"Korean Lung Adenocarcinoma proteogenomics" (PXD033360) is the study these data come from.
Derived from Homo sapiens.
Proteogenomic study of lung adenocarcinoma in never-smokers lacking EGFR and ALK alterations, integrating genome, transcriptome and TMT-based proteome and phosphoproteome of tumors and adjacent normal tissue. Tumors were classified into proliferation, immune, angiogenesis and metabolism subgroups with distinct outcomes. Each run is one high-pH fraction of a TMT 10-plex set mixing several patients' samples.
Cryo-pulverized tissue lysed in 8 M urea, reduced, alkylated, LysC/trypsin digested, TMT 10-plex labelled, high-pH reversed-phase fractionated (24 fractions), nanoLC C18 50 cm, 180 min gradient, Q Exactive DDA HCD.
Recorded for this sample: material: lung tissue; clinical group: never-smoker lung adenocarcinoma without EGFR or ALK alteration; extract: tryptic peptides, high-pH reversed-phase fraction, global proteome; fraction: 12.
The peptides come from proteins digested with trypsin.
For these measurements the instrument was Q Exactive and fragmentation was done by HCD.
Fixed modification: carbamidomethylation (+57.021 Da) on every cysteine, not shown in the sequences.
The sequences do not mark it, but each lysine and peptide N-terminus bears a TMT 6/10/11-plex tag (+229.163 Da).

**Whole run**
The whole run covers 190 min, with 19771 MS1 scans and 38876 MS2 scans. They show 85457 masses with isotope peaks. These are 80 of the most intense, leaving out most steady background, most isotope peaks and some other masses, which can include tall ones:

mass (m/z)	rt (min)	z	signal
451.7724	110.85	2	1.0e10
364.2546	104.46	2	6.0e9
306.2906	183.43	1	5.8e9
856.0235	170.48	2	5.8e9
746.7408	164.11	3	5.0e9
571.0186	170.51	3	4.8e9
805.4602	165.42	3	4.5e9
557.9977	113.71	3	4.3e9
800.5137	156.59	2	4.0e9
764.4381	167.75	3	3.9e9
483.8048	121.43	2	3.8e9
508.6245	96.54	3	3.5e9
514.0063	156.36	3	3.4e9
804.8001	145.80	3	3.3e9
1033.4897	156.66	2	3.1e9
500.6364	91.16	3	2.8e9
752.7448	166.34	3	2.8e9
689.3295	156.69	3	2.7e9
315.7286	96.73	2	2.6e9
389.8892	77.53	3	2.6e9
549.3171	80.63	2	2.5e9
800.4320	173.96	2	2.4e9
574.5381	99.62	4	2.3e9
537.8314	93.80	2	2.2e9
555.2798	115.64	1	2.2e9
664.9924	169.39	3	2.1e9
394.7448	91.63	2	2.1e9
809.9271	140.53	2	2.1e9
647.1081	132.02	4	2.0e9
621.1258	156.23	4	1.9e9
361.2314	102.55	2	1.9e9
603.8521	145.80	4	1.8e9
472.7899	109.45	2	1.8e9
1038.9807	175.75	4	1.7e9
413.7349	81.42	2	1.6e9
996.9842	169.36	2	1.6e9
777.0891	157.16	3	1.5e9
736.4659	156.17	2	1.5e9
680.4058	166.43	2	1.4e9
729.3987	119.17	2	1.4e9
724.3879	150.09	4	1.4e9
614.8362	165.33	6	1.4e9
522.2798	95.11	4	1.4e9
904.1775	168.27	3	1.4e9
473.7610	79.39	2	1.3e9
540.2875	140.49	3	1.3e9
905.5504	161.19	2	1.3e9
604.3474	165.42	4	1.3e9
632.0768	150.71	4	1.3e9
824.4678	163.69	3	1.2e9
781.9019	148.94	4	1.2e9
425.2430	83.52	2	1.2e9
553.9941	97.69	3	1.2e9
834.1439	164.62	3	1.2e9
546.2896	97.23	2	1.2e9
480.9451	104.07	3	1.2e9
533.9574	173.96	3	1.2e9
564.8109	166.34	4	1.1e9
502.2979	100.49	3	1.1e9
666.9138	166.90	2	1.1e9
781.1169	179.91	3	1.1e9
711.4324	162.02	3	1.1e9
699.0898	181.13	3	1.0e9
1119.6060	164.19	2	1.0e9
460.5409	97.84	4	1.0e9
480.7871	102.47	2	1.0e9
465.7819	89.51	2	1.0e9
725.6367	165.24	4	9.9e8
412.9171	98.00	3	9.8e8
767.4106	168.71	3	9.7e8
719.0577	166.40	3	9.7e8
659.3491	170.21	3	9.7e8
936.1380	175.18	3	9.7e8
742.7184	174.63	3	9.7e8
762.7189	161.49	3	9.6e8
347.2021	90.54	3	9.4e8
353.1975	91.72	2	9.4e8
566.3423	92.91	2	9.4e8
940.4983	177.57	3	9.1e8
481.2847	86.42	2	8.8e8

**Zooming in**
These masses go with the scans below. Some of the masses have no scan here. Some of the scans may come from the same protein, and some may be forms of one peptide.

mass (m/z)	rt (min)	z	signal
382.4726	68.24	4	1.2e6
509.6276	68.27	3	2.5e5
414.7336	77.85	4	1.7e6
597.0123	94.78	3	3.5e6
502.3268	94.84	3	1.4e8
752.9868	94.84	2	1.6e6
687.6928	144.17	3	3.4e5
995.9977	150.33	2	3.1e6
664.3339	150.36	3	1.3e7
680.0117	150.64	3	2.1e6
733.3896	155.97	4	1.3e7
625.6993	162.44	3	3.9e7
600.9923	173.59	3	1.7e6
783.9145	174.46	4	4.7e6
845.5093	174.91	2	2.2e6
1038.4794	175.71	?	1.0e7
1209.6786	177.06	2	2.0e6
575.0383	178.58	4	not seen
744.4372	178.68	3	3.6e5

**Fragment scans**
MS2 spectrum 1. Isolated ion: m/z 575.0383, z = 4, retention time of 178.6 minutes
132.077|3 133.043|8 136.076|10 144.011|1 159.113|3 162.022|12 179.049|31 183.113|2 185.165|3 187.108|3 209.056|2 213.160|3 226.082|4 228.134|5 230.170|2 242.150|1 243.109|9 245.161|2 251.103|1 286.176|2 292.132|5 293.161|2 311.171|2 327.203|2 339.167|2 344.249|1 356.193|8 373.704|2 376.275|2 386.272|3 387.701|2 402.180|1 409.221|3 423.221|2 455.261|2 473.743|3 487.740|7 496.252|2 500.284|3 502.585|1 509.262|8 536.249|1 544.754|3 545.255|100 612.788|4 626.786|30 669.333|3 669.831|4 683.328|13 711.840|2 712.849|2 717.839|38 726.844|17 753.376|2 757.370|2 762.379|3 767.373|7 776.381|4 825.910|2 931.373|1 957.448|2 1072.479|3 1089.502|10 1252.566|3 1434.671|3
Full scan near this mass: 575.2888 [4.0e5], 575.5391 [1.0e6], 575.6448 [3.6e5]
Ranking:
1. RMPCAEDYLSVVLNQLC (confidence 0.99)
Fragment assignments: imm(C(cam)) at 133.043 | imm(Y) at 136.076 | SV-CO internal at 159.113 | y1 at 179.049 | VL-CO internal at 185.165 | SV internal at 187.108 | VL internal at 213.160 | LN internal at 228.134 | tag ion at 230.170 | QL internal at 242.150 | NQ internal at 243.109 | SVV internal at 286.176 | y2 at 292.132 | VLN internal at 327.203 | LNQ internal at 356.193 | b1 at 386.272 | b4^2 at 387.701 | y3-H2O at 402.180 | b5^2 at 423.221 | VLNQ internal at 455.261 | b6^2 at 487.740 | b2-NH3 at 500.284 | b7-H2O^2 at 536.249 | b7^2 at 545.255 | b8^2 at 626.786 | b9^2 at 683.328 | b10-H2O^2 at 717.839 | b10^2 at 726.844 | b4-NH3 at 757.370 | b11-H2O^2 at 767.373 | b11^2 at 776.381 | b12^2 at 825.910 | b6-NH3 at 957.448 | b7-NH3 at 1072.479 | b7 at 1089.502 | b8 at 1252.566 | b10-H2O at 1434.671

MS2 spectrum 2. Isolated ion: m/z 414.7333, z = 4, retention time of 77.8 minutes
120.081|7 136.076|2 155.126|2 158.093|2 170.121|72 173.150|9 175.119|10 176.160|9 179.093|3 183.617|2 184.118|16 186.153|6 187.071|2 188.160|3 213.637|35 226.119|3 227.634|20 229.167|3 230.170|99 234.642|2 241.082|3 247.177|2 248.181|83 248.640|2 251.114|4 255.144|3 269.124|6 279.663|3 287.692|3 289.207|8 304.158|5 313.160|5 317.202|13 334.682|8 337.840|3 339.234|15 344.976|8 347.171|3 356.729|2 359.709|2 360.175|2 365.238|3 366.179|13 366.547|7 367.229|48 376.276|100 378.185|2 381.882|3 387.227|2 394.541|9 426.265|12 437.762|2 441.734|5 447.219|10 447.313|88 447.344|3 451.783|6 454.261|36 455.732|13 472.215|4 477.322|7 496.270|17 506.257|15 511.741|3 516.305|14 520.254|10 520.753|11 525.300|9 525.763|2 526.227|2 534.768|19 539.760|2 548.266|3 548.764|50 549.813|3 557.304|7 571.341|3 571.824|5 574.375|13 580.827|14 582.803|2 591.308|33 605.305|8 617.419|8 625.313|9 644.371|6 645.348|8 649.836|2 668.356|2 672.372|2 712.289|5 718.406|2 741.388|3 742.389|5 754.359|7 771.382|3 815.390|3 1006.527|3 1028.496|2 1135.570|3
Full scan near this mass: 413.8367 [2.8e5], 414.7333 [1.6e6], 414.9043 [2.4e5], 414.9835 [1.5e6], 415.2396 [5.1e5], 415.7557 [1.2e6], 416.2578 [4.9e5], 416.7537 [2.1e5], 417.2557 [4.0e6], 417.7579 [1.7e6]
Ranking:
1. HEEEREGLAK (confidence 0.99)
Fragment assignments: b1^2 at 184.118 | EG internal at 187.071 | tag ion at 230.170 | b2^2 at 248.640 | b5^3 at 304.158 | b3^2 at 313.160 | a1 at 339.234 | b6^3 at 347.171 | b7^3 at 366.179 | b1 at 367.229 | y1 at 376.276 | b5-NH3^2 at 447.219 | y2 at 447.313 | y6^2 at 451.783 | b5^2 at 455.732 | EREG internal at 472.215 | b2 at 496.270 | b6-NH3^2 at 511.741 | y7^2 at 516.305 | b6^2 at 520.254 | b6^2 13C at 520.753 | b7-H2O^2 at 539.760 | b7^2 at 548.764 | y8-H2O^2 at 571.824 | y8^2 at 580.827 | b8^2 at 605.305 | y4 at 617.419 | b3 at 625.313 | y9^2 at 645.348 | b4 at 754.359

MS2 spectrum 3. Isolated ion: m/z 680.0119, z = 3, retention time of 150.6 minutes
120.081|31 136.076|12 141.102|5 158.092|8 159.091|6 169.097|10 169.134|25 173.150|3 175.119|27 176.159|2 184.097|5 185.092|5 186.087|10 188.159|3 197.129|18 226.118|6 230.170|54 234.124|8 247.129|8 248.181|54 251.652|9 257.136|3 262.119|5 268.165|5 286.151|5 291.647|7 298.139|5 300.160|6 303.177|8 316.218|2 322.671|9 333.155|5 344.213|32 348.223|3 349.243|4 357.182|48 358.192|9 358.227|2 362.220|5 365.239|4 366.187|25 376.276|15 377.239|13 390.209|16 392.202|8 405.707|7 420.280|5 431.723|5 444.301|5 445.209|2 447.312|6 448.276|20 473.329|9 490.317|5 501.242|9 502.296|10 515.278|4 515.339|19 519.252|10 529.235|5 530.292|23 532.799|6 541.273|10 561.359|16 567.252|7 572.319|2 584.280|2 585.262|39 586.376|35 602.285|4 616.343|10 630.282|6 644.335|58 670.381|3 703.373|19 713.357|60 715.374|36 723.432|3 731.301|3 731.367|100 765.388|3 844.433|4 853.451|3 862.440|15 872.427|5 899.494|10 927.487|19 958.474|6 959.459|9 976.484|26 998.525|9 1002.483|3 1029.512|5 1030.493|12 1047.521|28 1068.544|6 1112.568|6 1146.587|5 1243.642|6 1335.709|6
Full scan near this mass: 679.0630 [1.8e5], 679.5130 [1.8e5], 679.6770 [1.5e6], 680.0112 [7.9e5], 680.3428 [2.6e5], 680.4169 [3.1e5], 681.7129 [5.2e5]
Ranking: unidentified

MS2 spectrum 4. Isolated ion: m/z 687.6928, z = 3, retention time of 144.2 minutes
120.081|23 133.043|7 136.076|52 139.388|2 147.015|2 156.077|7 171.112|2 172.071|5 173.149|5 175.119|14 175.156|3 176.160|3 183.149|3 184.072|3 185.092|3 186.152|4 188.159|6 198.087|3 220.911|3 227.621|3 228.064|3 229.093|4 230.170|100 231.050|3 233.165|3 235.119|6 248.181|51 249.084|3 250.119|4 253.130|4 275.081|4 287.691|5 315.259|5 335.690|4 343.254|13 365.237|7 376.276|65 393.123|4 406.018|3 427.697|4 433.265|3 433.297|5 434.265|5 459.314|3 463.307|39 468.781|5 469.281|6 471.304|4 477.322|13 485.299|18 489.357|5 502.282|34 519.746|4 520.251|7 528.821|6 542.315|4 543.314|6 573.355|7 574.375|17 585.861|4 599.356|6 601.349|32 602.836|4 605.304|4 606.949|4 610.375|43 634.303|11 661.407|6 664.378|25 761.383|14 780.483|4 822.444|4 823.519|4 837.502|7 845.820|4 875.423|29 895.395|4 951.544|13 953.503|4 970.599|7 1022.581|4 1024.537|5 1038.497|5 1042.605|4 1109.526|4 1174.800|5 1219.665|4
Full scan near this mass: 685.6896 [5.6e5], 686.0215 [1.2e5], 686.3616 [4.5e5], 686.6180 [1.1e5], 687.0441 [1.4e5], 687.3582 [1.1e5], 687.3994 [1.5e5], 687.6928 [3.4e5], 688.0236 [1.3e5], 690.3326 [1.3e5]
Ranking:
1. GSQVCNYANGGLFSK with an M+1 precursor (confidence 0.99)
Fragment assignments: imm(F) at 120.081 | imm(C(cam)) at 133.043 | imm(Y) at 136.076 | GL internal at 171.112 | NG internal at 172.071 | NGG internal at 229.093 | tag ion at 230.170 | CN internal at 275.081 | y1 at 376.276 | y2 at 463.307 | b3 at 502.282 | a4 at 573.355 | b4 at 601.349 | y3 at 610.375 | b5 at 761.383 | y5 at 780.483 | y6 at 837.502 | b6 at 875.423 | y7 at 951.544 | y8 at 1022.581 | b8 at 1109.526

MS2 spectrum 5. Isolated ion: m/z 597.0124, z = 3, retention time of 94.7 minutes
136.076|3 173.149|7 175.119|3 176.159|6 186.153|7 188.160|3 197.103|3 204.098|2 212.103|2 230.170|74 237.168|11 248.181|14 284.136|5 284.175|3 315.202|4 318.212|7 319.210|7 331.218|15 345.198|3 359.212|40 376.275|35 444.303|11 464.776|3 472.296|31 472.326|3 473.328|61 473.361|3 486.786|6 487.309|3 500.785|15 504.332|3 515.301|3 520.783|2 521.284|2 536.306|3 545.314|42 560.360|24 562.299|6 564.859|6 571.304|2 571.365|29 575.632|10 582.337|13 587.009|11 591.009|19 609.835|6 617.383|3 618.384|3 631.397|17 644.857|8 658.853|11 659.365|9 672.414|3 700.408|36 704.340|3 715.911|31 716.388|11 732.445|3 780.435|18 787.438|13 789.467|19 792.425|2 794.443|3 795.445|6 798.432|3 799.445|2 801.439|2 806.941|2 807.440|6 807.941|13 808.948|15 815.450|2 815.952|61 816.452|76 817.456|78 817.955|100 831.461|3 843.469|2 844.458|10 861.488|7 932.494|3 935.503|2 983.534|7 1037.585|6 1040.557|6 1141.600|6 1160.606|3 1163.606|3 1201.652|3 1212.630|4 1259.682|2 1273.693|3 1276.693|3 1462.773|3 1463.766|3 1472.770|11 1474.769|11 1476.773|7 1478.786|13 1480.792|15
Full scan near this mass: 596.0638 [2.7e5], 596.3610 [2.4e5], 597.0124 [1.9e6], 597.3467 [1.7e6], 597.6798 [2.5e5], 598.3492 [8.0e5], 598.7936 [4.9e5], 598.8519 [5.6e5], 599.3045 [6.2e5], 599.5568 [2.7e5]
Ranking:
1. EIVESGRGTASPK (confidence 0.99)
Fragment assignments: tag ion at 230.170 | y2^2 at 237.168 | a1 at 331.218 | b1 at 359.212 | y1 at 376.275 | a2 at 444.303 | y7-NH3^2 at 464.776 | b2 at 472.296 | y2 at 473.328 | b7^2 at 500.785 | b8-NH3^2 at 520.783 | b8-NH3^2 13C at 521.284 | y9-H2O^2 at 536.306 | y9^2 at 545.314 | y3 at 560.360 | b9-NH3^2 at 571.304 | b3 at 571.365 | prec-H2O^3 at 591.009 | y10^2 at 609.835 | y4 at 631.397 | b11^2 at 658.853 | y11^2 at 659.365 | a4 at 672.414 | b4 at 700.408 | y12^2 at 715.911 | y5 at 732.445 | b5 at 787.438 | y6 at 789.467 | b6 at 844.458 | b7-NH3 at 983.534 | b8-NH3 at 1040.557 | b9-NH3 at 1141.600 | b10-NH3 at 1212.630

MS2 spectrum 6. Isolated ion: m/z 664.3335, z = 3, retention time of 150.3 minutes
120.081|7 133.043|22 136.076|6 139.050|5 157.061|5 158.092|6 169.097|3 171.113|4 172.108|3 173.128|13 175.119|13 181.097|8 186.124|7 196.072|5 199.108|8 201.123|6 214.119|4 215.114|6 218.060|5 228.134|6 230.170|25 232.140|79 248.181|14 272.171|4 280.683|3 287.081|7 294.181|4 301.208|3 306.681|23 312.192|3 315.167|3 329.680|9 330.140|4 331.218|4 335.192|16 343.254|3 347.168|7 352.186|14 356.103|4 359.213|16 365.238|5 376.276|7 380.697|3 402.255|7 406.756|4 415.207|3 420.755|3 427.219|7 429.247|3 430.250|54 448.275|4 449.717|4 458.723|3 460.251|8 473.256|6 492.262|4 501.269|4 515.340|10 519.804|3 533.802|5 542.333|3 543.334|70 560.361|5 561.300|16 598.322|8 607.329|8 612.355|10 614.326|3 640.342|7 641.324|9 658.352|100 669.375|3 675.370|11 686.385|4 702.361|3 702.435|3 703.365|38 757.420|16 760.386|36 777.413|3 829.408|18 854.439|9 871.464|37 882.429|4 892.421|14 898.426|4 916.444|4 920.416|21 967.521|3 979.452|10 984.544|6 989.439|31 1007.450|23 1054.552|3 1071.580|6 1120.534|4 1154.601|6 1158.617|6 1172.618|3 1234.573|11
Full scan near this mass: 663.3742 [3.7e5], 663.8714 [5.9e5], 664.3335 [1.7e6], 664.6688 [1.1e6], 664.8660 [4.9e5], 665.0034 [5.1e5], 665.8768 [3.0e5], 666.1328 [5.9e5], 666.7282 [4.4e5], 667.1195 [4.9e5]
Ranking:
1. EALCGCSINVPTLDGR (confidence 0.99)
Fragment assignments: imm(C(cam)) at 133.043 | y1-NH3 at 158.092 | PT-CO internal at 171.113 | SI-CO internal at 173.128 | y1 at 175.119 | PT-H2O internal at 181.097 | NV-CO internal at 186.124 | PT internal at 199.108 | SI internal at 201.123 | NV internal at 214.119 | y2-NH3 at 215.114 | CG internal at 218.060 | IN internal at 228.134 | tag ion at 230.170 | y2 at 232.140 | PTL-H2O internal at 294.181 | PTL internal at 312.192 | SIN internal at 315.167 | y6^2 at 329.680 | y3-NH3 at 330.140 | a1 at 331.218 | y3 at 347.168 | b1 at 359.213 | a2 at 402.255 | PTLD internal at 427.219 | b2 at 430.250 | y4 at 460.251 | a3 at 515.340 | b3 at 543.334 | y5 at 561.300 | y6-H2O at 640.342 | y6-NH3 at 641.324 | y6 at 658.352 | a4 at 675.370 | b4 at 703.365 | y7 at 757.420 | b5 at 760.386 | y8-NH3 at 854.439 | y8 at 871.464 | a6 at 892.421 | b6 at 920.416 | y9-NH3 at 967.521 | a7 at 979.452 | y9 at 984.544 | b7-H2O at 989.439 | b7 at 1007.450 | y10-NH3 at 1054.552 | y10 at 1071.580 | b8 at 1120.534 | b9 at 1234.573

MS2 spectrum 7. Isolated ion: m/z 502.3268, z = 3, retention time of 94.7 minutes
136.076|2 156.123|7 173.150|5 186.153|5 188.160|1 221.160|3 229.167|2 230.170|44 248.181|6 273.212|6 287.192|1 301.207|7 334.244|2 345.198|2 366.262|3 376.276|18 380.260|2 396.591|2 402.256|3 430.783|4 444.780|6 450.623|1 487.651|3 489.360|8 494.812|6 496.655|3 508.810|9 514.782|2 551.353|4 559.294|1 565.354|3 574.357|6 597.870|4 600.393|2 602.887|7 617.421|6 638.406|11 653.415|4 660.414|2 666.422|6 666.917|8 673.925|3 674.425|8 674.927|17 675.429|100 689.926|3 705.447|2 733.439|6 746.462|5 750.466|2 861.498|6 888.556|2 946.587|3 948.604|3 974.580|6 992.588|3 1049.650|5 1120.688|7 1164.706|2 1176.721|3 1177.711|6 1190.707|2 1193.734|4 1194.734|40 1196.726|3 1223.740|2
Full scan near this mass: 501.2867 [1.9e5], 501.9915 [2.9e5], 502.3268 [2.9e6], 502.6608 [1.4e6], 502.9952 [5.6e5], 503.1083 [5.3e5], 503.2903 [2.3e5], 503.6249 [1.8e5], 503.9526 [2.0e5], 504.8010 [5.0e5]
Ranking:
1. ATKEQLK (confidence 0.99)
Fragment assignments: tag ion at 230.170 | a1 at 273.212 | b1 at 301.207 | y1 at 376.276 | b3^2 at 380.260 | b2 at 402.256 | b4^2 at 444.780 | y2 at 489.360 | prec-NH3^3 at 496.655 | b5^2 at 508.810 | b6^2 at 565.354 | y3-NH3 at 600.393 | y6^2 at 602.887 | y3 at 617.421 | y4 at 746.462 | b4 at 888.556

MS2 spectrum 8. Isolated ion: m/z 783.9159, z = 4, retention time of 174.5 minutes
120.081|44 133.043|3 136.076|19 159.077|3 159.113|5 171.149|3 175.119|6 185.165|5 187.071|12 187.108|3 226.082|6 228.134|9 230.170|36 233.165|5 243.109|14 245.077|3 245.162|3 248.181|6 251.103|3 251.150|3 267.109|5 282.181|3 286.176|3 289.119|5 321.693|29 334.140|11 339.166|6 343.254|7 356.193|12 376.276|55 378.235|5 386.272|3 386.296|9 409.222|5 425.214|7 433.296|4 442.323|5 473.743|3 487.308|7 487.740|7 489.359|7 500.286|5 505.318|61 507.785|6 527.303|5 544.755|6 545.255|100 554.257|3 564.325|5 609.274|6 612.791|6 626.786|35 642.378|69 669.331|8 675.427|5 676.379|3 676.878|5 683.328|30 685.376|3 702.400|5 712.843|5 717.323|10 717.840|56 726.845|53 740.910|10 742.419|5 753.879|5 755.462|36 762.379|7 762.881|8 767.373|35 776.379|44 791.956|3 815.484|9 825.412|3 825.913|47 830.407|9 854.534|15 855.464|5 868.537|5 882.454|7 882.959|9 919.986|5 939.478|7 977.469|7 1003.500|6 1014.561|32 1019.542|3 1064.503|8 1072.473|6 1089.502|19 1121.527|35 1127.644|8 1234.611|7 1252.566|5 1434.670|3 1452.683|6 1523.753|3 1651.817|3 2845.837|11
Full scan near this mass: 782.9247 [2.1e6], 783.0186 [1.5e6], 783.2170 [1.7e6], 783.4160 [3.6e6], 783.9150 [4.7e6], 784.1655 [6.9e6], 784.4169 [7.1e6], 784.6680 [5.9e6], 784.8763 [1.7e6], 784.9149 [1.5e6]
Against scan 1, this peptide measures about 835.51 Da heavier. Recurring here: that scan's b7, b7^2, b8, b8^2, b9^2, b10^2, b11^2 and b12^2. Moved by the same mass: that scan's y1 to 1014.561 (y6 here), y2 to 1127.644 (y7 here).
Ranking:
1. RMPCAEDYLSVVLNQLCVLHEK (confidence 0.99)
Fragment assignments: imm(C(cam)) at 133.043 | imm(Y) at 136.076 | SV-CO internal at 159.113 | SV internal at 187.108 | LN internal at 228.134 | tag ion at 230.170 | NQ internal at 243.109 | ED internal at 245.077 | LH internal at 251.150 | HE internal at 267.109 | SVV internal at 286.176 | y3^2 at 321.693 | LNQ internal at 356.193 | y1 at 376.276 | y4^2 at 378.235 | b1 at 386.272 | y2-H2O at 487.308 | b6^2 at 487.740 | b2-NH3 at 500.286 | y2 at 505.318 | y6^2 at 507.785 | b7^2 at 545.255 | y7^2 at 564.325 | b8^2 at 626.786 | y3 at 642.378 | b9^2 at 683.328 | y9^2 at 685.376 | b10-H2O^2 at 717.840 | b10^2 at 726.845 | y4 at 755.462 | b11-H2O^2 at 767.373 | b11^2 at 776.379 | b12^2 at 825.913 | y5 at 854.534 | b13^2 at 882.454 | b13^2 13C at 882.959 | b14^2 at 939.478 | b15^2 at 1003.500 | y6 at 1014.561 | b7-NH3 at 1072.473 | b7 at 1089.502 | y7 at 1127.644 | b8 at 1252.566 | b10-H2O at 1434.670 | b10 at 1452.683

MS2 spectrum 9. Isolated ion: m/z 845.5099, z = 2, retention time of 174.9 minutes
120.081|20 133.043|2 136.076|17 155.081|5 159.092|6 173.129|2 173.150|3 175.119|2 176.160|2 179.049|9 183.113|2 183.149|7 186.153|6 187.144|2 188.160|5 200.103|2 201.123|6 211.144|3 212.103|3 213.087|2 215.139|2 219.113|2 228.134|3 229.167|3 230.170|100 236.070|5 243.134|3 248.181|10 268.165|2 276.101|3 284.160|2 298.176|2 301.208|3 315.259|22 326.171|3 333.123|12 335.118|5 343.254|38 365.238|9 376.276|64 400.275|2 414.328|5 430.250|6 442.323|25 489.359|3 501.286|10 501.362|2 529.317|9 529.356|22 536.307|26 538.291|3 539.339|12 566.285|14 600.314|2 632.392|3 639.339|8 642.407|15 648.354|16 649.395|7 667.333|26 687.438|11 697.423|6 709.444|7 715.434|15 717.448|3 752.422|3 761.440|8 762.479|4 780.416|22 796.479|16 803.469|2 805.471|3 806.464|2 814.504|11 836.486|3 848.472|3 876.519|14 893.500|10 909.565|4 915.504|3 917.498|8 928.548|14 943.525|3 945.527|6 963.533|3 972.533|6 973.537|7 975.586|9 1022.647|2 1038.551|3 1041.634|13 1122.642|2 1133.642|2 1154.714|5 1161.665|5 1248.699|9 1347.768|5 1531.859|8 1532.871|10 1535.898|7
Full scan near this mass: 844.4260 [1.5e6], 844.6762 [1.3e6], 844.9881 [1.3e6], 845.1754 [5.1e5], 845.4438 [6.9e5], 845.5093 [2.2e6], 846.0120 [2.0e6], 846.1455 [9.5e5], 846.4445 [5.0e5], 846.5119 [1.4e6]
Ranking:
1. LVSWVNLICK (confidence 0.99)
Fragment assignments: imm(C(cam)) at 133.043 | imm(W) at 159.092 | tag ion at 230.170 | a1 at 315.259 | b1 at 343.254 | y1 at 376.276 | a2 at 414.328 | y5-NH3^2 at 430.250 | b2 at 442.323 | a3 at 501.362 | b3 at 529.356 | y2 at 536.307 | y3 at 649.395 | a4 at 687.438 | b4-H2O at 697.423 | b4 at 715.434 | y4 at 762.479 | b5 at 814.504 | y5 at 876.519 | b6 at 928.548 | y6 at 975.586 | b7 at 1041.634 | b8 at 1154.714 | y7 at 1161.665 | y8 at 1248.699 | y9 at 1347.768

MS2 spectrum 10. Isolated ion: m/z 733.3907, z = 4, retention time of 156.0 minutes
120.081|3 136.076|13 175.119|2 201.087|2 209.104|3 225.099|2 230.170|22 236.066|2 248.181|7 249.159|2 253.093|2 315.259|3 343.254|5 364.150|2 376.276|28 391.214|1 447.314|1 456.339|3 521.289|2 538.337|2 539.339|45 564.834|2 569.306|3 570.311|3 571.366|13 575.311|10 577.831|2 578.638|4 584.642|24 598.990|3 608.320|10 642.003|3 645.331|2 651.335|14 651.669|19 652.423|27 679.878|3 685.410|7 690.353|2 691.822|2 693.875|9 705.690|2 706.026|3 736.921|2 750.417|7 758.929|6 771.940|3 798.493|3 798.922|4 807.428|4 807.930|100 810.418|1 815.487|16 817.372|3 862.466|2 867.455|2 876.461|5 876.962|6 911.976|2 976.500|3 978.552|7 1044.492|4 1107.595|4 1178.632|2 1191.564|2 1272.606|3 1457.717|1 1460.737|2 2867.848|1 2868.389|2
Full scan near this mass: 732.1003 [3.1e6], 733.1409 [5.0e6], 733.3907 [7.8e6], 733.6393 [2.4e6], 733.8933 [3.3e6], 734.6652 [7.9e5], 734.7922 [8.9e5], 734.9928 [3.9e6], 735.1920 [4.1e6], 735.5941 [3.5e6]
Ranking:
1. LIDNISSREEIDHAEYYLYK with an M+1 precursor (confidence 0.99)
Fragment assignments: imm(Y) at 136.076 | AE internal at 201.087 | HA internal at 209.104 | DH-CO internal at 225.099 | tag ion at 230.170 | DH internal at 253.093 | a1 at 315.259 | b1 at 343.254 | AEY internal at 364.150 | y1 at 376.276 | b2 at 456.339 | y2 at 539.339 | b8^2 at 564.834 | b3 at 571.366 | b13^3 at 584.642 | b14^3 at 608.320 | b15^3 at 651.335 | b15^3 13C at 651.669 | y3 at 652.423 | b4 at 685.410 | b10^2 at 693.875 | b16^3 at 705.690 | b16^3 13C at 706.026 | b11^2 at 750.417 | b5 at 798.493 | b12-H2O^2 at 798.922 | b12^2 at 807.930 | y4 at 815.487 | b13-H2O^2 at 867.455 | b13^2 at 876.461 | b13^2 13C at 876.962 | b14^2 at 911.976 | b15^2 at 976.500 | y5 at 978.552 | y6 at 1107.595 | y7 at 1178.632

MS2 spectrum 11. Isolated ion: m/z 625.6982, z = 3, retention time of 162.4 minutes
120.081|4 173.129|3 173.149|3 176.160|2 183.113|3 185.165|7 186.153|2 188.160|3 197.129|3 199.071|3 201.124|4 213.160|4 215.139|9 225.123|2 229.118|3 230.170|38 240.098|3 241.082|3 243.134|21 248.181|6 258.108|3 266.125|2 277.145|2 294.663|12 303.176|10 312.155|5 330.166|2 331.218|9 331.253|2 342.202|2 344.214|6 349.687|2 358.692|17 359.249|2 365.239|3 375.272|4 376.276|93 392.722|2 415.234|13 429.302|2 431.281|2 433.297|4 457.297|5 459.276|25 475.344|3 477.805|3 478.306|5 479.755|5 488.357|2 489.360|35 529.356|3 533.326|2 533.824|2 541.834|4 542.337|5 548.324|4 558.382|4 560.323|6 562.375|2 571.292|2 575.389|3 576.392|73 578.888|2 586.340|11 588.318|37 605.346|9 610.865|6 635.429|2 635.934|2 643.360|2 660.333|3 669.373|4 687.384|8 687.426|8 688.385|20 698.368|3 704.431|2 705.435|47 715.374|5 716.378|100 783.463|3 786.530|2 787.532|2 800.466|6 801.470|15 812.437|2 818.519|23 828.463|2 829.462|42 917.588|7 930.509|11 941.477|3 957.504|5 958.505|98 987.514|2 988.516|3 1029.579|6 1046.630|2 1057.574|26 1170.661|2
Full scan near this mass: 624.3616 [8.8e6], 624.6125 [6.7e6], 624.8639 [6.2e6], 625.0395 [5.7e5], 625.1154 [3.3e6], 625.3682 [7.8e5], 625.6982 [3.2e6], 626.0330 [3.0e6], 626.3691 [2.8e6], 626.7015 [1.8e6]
Ranking:
1. TQEQLEVLESLK (confidence 0.99)
Fragment assignments: SL-CO internal at 173.129 | SL-H2O internal at 183.113 | VL-CO internal at 185.165 | SL internal at 201.124 | VL internal at 213.160 | LE-CO internal at 215.139 | LE-H2O internal at 225.123 | EV internal at 229.118 | tag ion at 230.170 | QE-H2O internal at 240.098 | LE internal at 243.134 | QE internal at 258.108 | LES-H2O internal at 312.155 | LES internal at 330.166 | b1 at 331.218 | LEV internal at 342.202 | y4-H2O^2 at 344.214 | y1-NH3 at 359.249 | y1 at 376.276 | a2 at 431.281 | b2 at 459.276 | y2 at 489.360 | y3-H2O at 558.382 | a3 at 560.323 | b3-NH3 at 571.292 | y3 at 576.392 | b3 at 588.318 | y4-H2O at 687.426 | a4 at 688.385 | b4-H2O at 698.368 | y4 at 705.435 | b4 at 716.378 | a5 at 801.470 | b5-NH3 at 812.437 | y5 at 818.519 | b5 at 829.462 | y6 at 917.588 | a6 at 930.509 | b6-NH3 at 941.477 | b6 at 958.505 | a7 at 1029.579 | y7 at 1046.630 | b7 at 1057.574 | b8 at 1170.661

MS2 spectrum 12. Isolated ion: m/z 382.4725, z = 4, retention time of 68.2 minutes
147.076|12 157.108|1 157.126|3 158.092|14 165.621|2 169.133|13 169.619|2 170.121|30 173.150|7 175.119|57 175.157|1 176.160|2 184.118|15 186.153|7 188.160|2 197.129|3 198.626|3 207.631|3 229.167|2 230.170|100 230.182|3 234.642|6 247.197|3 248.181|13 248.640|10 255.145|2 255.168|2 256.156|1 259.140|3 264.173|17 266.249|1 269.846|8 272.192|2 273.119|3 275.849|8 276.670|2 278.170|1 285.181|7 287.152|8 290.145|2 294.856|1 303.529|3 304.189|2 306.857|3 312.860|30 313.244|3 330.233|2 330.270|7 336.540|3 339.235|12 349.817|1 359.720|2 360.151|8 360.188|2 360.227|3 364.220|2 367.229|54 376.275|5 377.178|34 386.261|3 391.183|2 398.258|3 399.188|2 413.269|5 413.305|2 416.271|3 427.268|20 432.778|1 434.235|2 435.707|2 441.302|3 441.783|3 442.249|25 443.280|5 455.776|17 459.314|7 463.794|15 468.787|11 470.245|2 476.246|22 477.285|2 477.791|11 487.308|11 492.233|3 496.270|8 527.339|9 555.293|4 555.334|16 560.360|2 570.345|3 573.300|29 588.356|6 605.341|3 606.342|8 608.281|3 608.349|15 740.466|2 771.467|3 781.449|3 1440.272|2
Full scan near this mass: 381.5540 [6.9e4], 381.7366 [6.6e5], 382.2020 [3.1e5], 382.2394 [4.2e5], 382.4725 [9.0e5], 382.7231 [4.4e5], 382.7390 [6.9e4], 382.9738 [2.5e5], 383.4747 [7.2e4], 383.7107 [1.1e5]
Ranking:
1. HEKTPVSDR (confidence 0.99)
Fragment assignments: y1-H2O at 157.108 | y1-NH3 at 158.092 | y1 at 175.119 | b1^2 at 184.118 | tag ion at 230.170 | b2^2 at 248.640 | y2-NH3 at 273.119 | b3^3 at 285.181 | y5^2 at 287.152 | y2 at 290.145 | a1 at 339.235 | y3-NH3 at 360.151 | b1 at 367.229 | y3 at 377.178 | PVSD internal at 399.188 | b3^2 at 427.268 | b4-H2O^2 at 468.787 | y4 at 476.246 | b4^2 at 477.791 | b2 at 496.270 | y5-H2O at 555.293 | EKT-H2O internal at 570.345 | y5 at 573.300 | EKT internal at 588.356

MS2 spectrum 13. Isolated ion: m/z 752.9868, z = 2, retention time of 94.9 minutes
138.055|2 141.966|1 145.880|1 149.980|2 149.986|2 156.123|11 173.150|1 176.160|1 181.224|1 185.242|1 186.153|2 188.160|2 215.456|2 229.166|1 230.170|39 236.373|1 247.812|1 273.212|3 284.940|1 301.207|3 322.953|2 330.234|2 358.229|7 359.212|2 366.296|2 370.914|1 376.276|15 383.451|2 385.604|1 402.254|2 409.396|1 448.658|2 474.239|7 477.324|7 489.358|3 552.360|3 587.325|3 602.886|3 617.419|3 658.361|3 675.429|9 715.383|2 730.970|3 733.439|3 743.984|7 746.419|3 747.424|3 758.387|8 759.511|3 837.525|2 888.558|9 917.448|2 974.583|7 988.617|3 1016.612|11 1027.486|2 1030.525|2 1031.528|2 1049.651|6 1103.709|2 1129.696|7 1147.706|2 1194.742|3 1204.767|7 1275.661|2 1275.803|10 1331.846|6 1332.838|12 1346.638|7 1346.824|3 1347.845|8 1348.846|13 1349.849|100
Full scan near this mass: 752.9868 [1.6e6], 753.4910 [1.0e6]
Same neutral mass as scan 7, in a different charge state and at about the same time. The peaks in common include that scan's b1, b2, b4, y1, y2, y3 and y6^2.
Ranking:
1. ATKEQLK (confidence 0.98)
Fragment assignments: tag ion at 230.170 | a1 at 273.212 | b1 at 301.207 | y1 at 376.276 | b2 at 402.254 | y2 at 489.358 | y5^2 at 552.360 | y6^2 at 602.886 | y3 at 617.419 | prec-H2O^2 at 743.984 | b3 at 759.511 | b4 at 888.558 | a5 at 988.617 | b5 at 1016.612 | y5 at 1103.709 | b6 at 1129.696 | y6 at 1204.767

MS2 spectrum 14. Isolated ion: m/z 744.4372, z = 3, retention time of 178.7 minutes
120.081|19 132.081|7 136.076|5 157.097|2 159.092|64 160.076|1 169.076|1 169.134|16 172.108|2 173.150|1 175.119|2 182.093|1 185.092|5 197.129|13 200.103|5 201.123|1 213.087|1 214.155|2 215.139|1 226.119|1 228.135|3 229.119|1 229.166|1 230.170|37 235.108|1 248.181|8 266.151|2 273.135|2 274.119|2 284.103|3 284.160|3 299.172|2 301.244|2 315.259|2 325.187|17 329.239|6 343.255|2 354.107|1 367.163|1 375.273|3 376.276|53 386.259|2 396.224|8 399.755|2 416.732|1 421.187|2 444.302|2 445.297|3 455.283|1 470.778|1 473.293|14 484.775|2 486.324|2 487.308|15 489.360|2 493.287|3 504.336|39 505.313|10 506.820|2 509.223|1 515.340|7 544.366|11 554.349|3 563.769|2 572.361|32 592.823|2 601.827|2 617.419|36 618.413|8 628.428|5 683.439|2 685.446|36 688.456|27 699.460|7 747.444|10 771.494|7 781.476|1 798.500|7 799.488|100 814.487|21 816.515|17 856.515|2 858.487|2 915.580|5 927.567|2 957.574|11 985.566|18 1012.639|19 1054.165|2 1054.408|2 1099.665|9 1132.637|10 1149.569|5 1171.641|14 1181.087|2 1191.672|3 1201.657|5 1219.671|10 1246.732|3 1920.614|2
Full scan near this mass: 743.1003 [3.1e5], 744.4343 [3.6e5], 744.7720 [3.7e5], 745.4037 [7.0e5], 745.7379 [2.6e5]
Ranking:
1. VGSVLNWFSPVQALQK (confidence 0.99)
Fragment assignments: imm(F) at 120.081 | SP-CO internal at 157.097 | imm(W) at 159.092 | PV-CO internal at 169.134 | QA-CO internal at 172.108 | SP internal at 185.092 | PV internal at 197.129 | QA internal at 200.103 | LN internal at 228.135 | tag ion at 230.170 | FS internal at 235.108 | SPV-H2O internal at 266.151 | SPV internal at 284.160 | VQA internal at 299.172 | a1 at 301.244 | PVQ internal at 325.187 | b1 at 329.239 | y1 at 376.276 | b2 at 386.259 | PVQA internal at 396.224 | WFS internal at 421.187 | a3 at 445.297 | b3-H2O at 455.283 | b3 at 473.293 | y2-H2O at 486.324 | y2-NH3 at 487.308 | y2 at 504.336 | y7^2 at 506.820 | a4 at 544.366 | b4-H2O at 554.349 | b4 at 572.361 | y3 at 617.419 | b5 at 685.446 | y4 at 688.456 | a6 at 771.494 | b6-H2O at 781.476 | b6 at 799.488 | y5 at 816.515 | y6 at 915.580 | a7 at 957.574 | b7 at 985.566 | y7 at 1012.639 | y8 at 1099.665 | b8 at 1132.637 | a9 at 1191.672 | b9-H2O at 1201.657 | b9 at 1219.671 | y9 at 1246.732

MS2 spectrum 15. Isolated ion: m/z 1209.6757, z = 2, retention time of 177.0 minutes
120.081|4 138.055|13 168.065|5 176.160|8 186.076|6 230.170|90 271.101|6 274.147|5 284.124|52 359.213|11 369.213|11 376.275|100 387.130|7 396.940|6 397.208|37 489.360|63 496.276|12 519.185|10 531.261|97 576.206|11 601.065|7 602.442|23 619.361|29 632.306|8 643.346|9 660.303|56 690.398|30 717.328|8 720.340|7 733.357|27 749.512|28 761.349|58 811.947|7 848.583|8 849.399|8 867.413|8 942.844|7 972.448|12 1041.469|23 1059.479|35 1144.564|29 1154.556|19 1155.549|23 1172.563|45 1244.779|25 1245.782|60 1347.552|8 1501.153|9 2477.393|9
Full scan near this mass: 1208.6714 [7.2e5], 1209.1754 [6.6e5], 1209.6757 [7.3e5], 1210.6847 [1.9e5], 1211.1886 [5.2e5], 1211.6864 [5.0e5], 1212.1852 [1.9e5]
Ranking:
1. EGDETPNSIPADIVFIIK with an M+2 precursor (confidence 0.99)
Fragment assignments: imm(F) at 120.081 | tag ion at 230.170 | PAD internal at 284.124 | b1 at 359.213 | SIPA internal at 369.213 | y1 at 376.275 | IPAD internal at 397.208 | y2 at 489.360 | PADIV internal at 496.276 | b3 at 531.261 | y3 at 602.442 | a4 at 632.306 | PADIVF internal at 643.346 | b4 at 660.303 | a5 at 733.357 | y4 at 749.512 | b5 at 761.349 | y5 at 848.583 | b7 at 972.448 | b8-H2O at 1041.469 | b8 at 1059.479 | a9 at 1144.564 | b9-H2O at 1154.556 | b9 at 1172.563 | y9 at 1244.779 | y9 13C at 1245.782

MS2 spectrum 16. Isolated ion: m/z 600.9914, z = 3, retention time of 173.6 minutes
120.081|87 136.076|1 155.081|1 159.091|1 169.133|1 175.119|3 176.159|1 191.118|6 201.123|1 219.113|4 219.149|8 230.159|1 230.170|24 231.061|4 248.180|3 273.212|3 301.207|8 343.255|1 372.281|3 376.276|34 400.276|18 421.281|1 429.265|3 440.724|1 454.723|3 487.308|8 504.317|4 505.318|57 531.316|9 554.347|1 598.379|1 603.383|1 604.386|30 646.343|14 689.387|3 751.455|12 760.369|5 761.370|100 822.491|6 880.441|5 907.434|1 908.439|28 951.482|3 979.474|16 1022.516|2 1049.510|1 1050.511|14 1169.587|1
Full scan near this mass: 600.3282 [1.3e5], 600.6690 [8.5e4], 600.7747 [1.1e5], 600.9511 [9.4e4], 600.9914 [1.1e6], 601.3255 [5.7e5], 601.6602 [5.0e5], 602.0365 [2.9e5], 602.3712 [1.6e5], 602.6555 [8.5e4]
Ranking:
1. AVMDDFAAFVEK (confidence 0.99)
Fragment assignments: imm(F) at 120.081 | FA-CO internal at 191.118 | FA internal at 219.113 | tag ion at 230.170 | DD internal at 231.061 | a1 at 273.212 | b1 at 301.207 | a2 at 372.281 | y1 at 376.276 | b2 at 400.276 | y2-H2O at 487.308 | y2 at 505.318 | b3 at 531.316 | y3 at 604.386 | b4 at 646.343 | y4 at 751.455 | b5 at 761.370 | y5 at 822.491 | a6 at 880.441 | b6 at 908.439 | a7 at 951.482 | b7 at 979.474 | a8 at 1022.516 | b8 at 1050.511

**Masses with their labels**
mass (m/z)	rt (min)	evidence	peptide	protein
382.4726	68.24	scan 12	HEKTPVSDR	ALB
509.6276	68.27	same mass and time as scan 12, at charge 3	HEKTPVSDR	ALB
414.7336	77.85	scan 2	HEEEREGLAK	PDXDC1 (or a close relative)
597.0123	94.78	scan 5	EIVESGRGTASPK	HIP1
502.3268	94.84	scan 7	ATKEQLK	ALB
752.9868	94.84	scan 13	ATKEQLK	ALB
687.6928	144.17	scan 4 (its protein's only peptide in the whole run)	GSQVCNYANGGLFSK with an M+1 precursor	MIGA1 (rests on one peptide)
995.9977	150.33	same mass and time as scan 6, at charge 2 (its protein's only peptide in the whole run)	EALCGCSINVPTLDGR	DNAJB4 (rests on one peptide)
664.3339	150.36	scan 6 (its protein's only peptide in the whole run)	EALCGCSINVPTLDGR	DNAJB4 (rests on one peptide)
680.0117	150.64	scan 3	unassigned	-
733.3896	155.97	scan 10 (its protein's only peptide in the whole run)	LIDNISSREEIDHAEYYLYK with an M+1 precursor	MRPS27 (rests on one peptide)
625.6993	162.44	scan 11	TQEQLEVLESLK	HIP1
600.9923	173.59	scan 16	AVMDDFAAFVEK	ALB
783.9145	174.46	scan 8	RMPCAEDYLSVVLNQLCVLHEK	ALB
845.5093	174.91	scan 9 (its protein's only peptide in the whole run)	LVSWVNLICK	RUNDC1 (rests on one peptide)
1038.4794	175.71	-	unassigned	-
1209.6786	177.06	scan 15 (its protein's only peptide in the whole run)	EGDETPNSIPADIVFIIK with an M+2 precursor	DNAJB4 (rests on one peptide)
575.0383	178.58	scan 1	RMPCAEDYLSVVLNQLC	ALB
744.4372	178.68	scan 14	VGSVLNWFSPVQALQK	PDXDC1

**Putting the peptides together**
- Scans 1, 7, 8, 12, 13 and 16: 5 peptides of Albumin (ALB, P02768). These scans cover residues 469-496 and 563-581 of its 609 residues.
- Scans 2 and 14: 2 peptides of Pyridoxal-dependent decarboxylase domain-containing protein 1 (PDXDC1, Q6P996). These scans cover residues 139-148 and 644-659 of its 788 residues. 1 of the peptides could also come from a close relative.
- Scans 5 and 11: 2 peptides of Huntingtin-interacting protein 1 (HIP1, O00291). These scans cover residues 528-539 and 847-859 of its 1037 residues.
- Scans 6 and 15: 2 peptides of DnaJ homolog subfamily B member 4 (DNAJB4, Q9UDY4). These scans cover residues 219-236 and 260-275 of its 337 residues.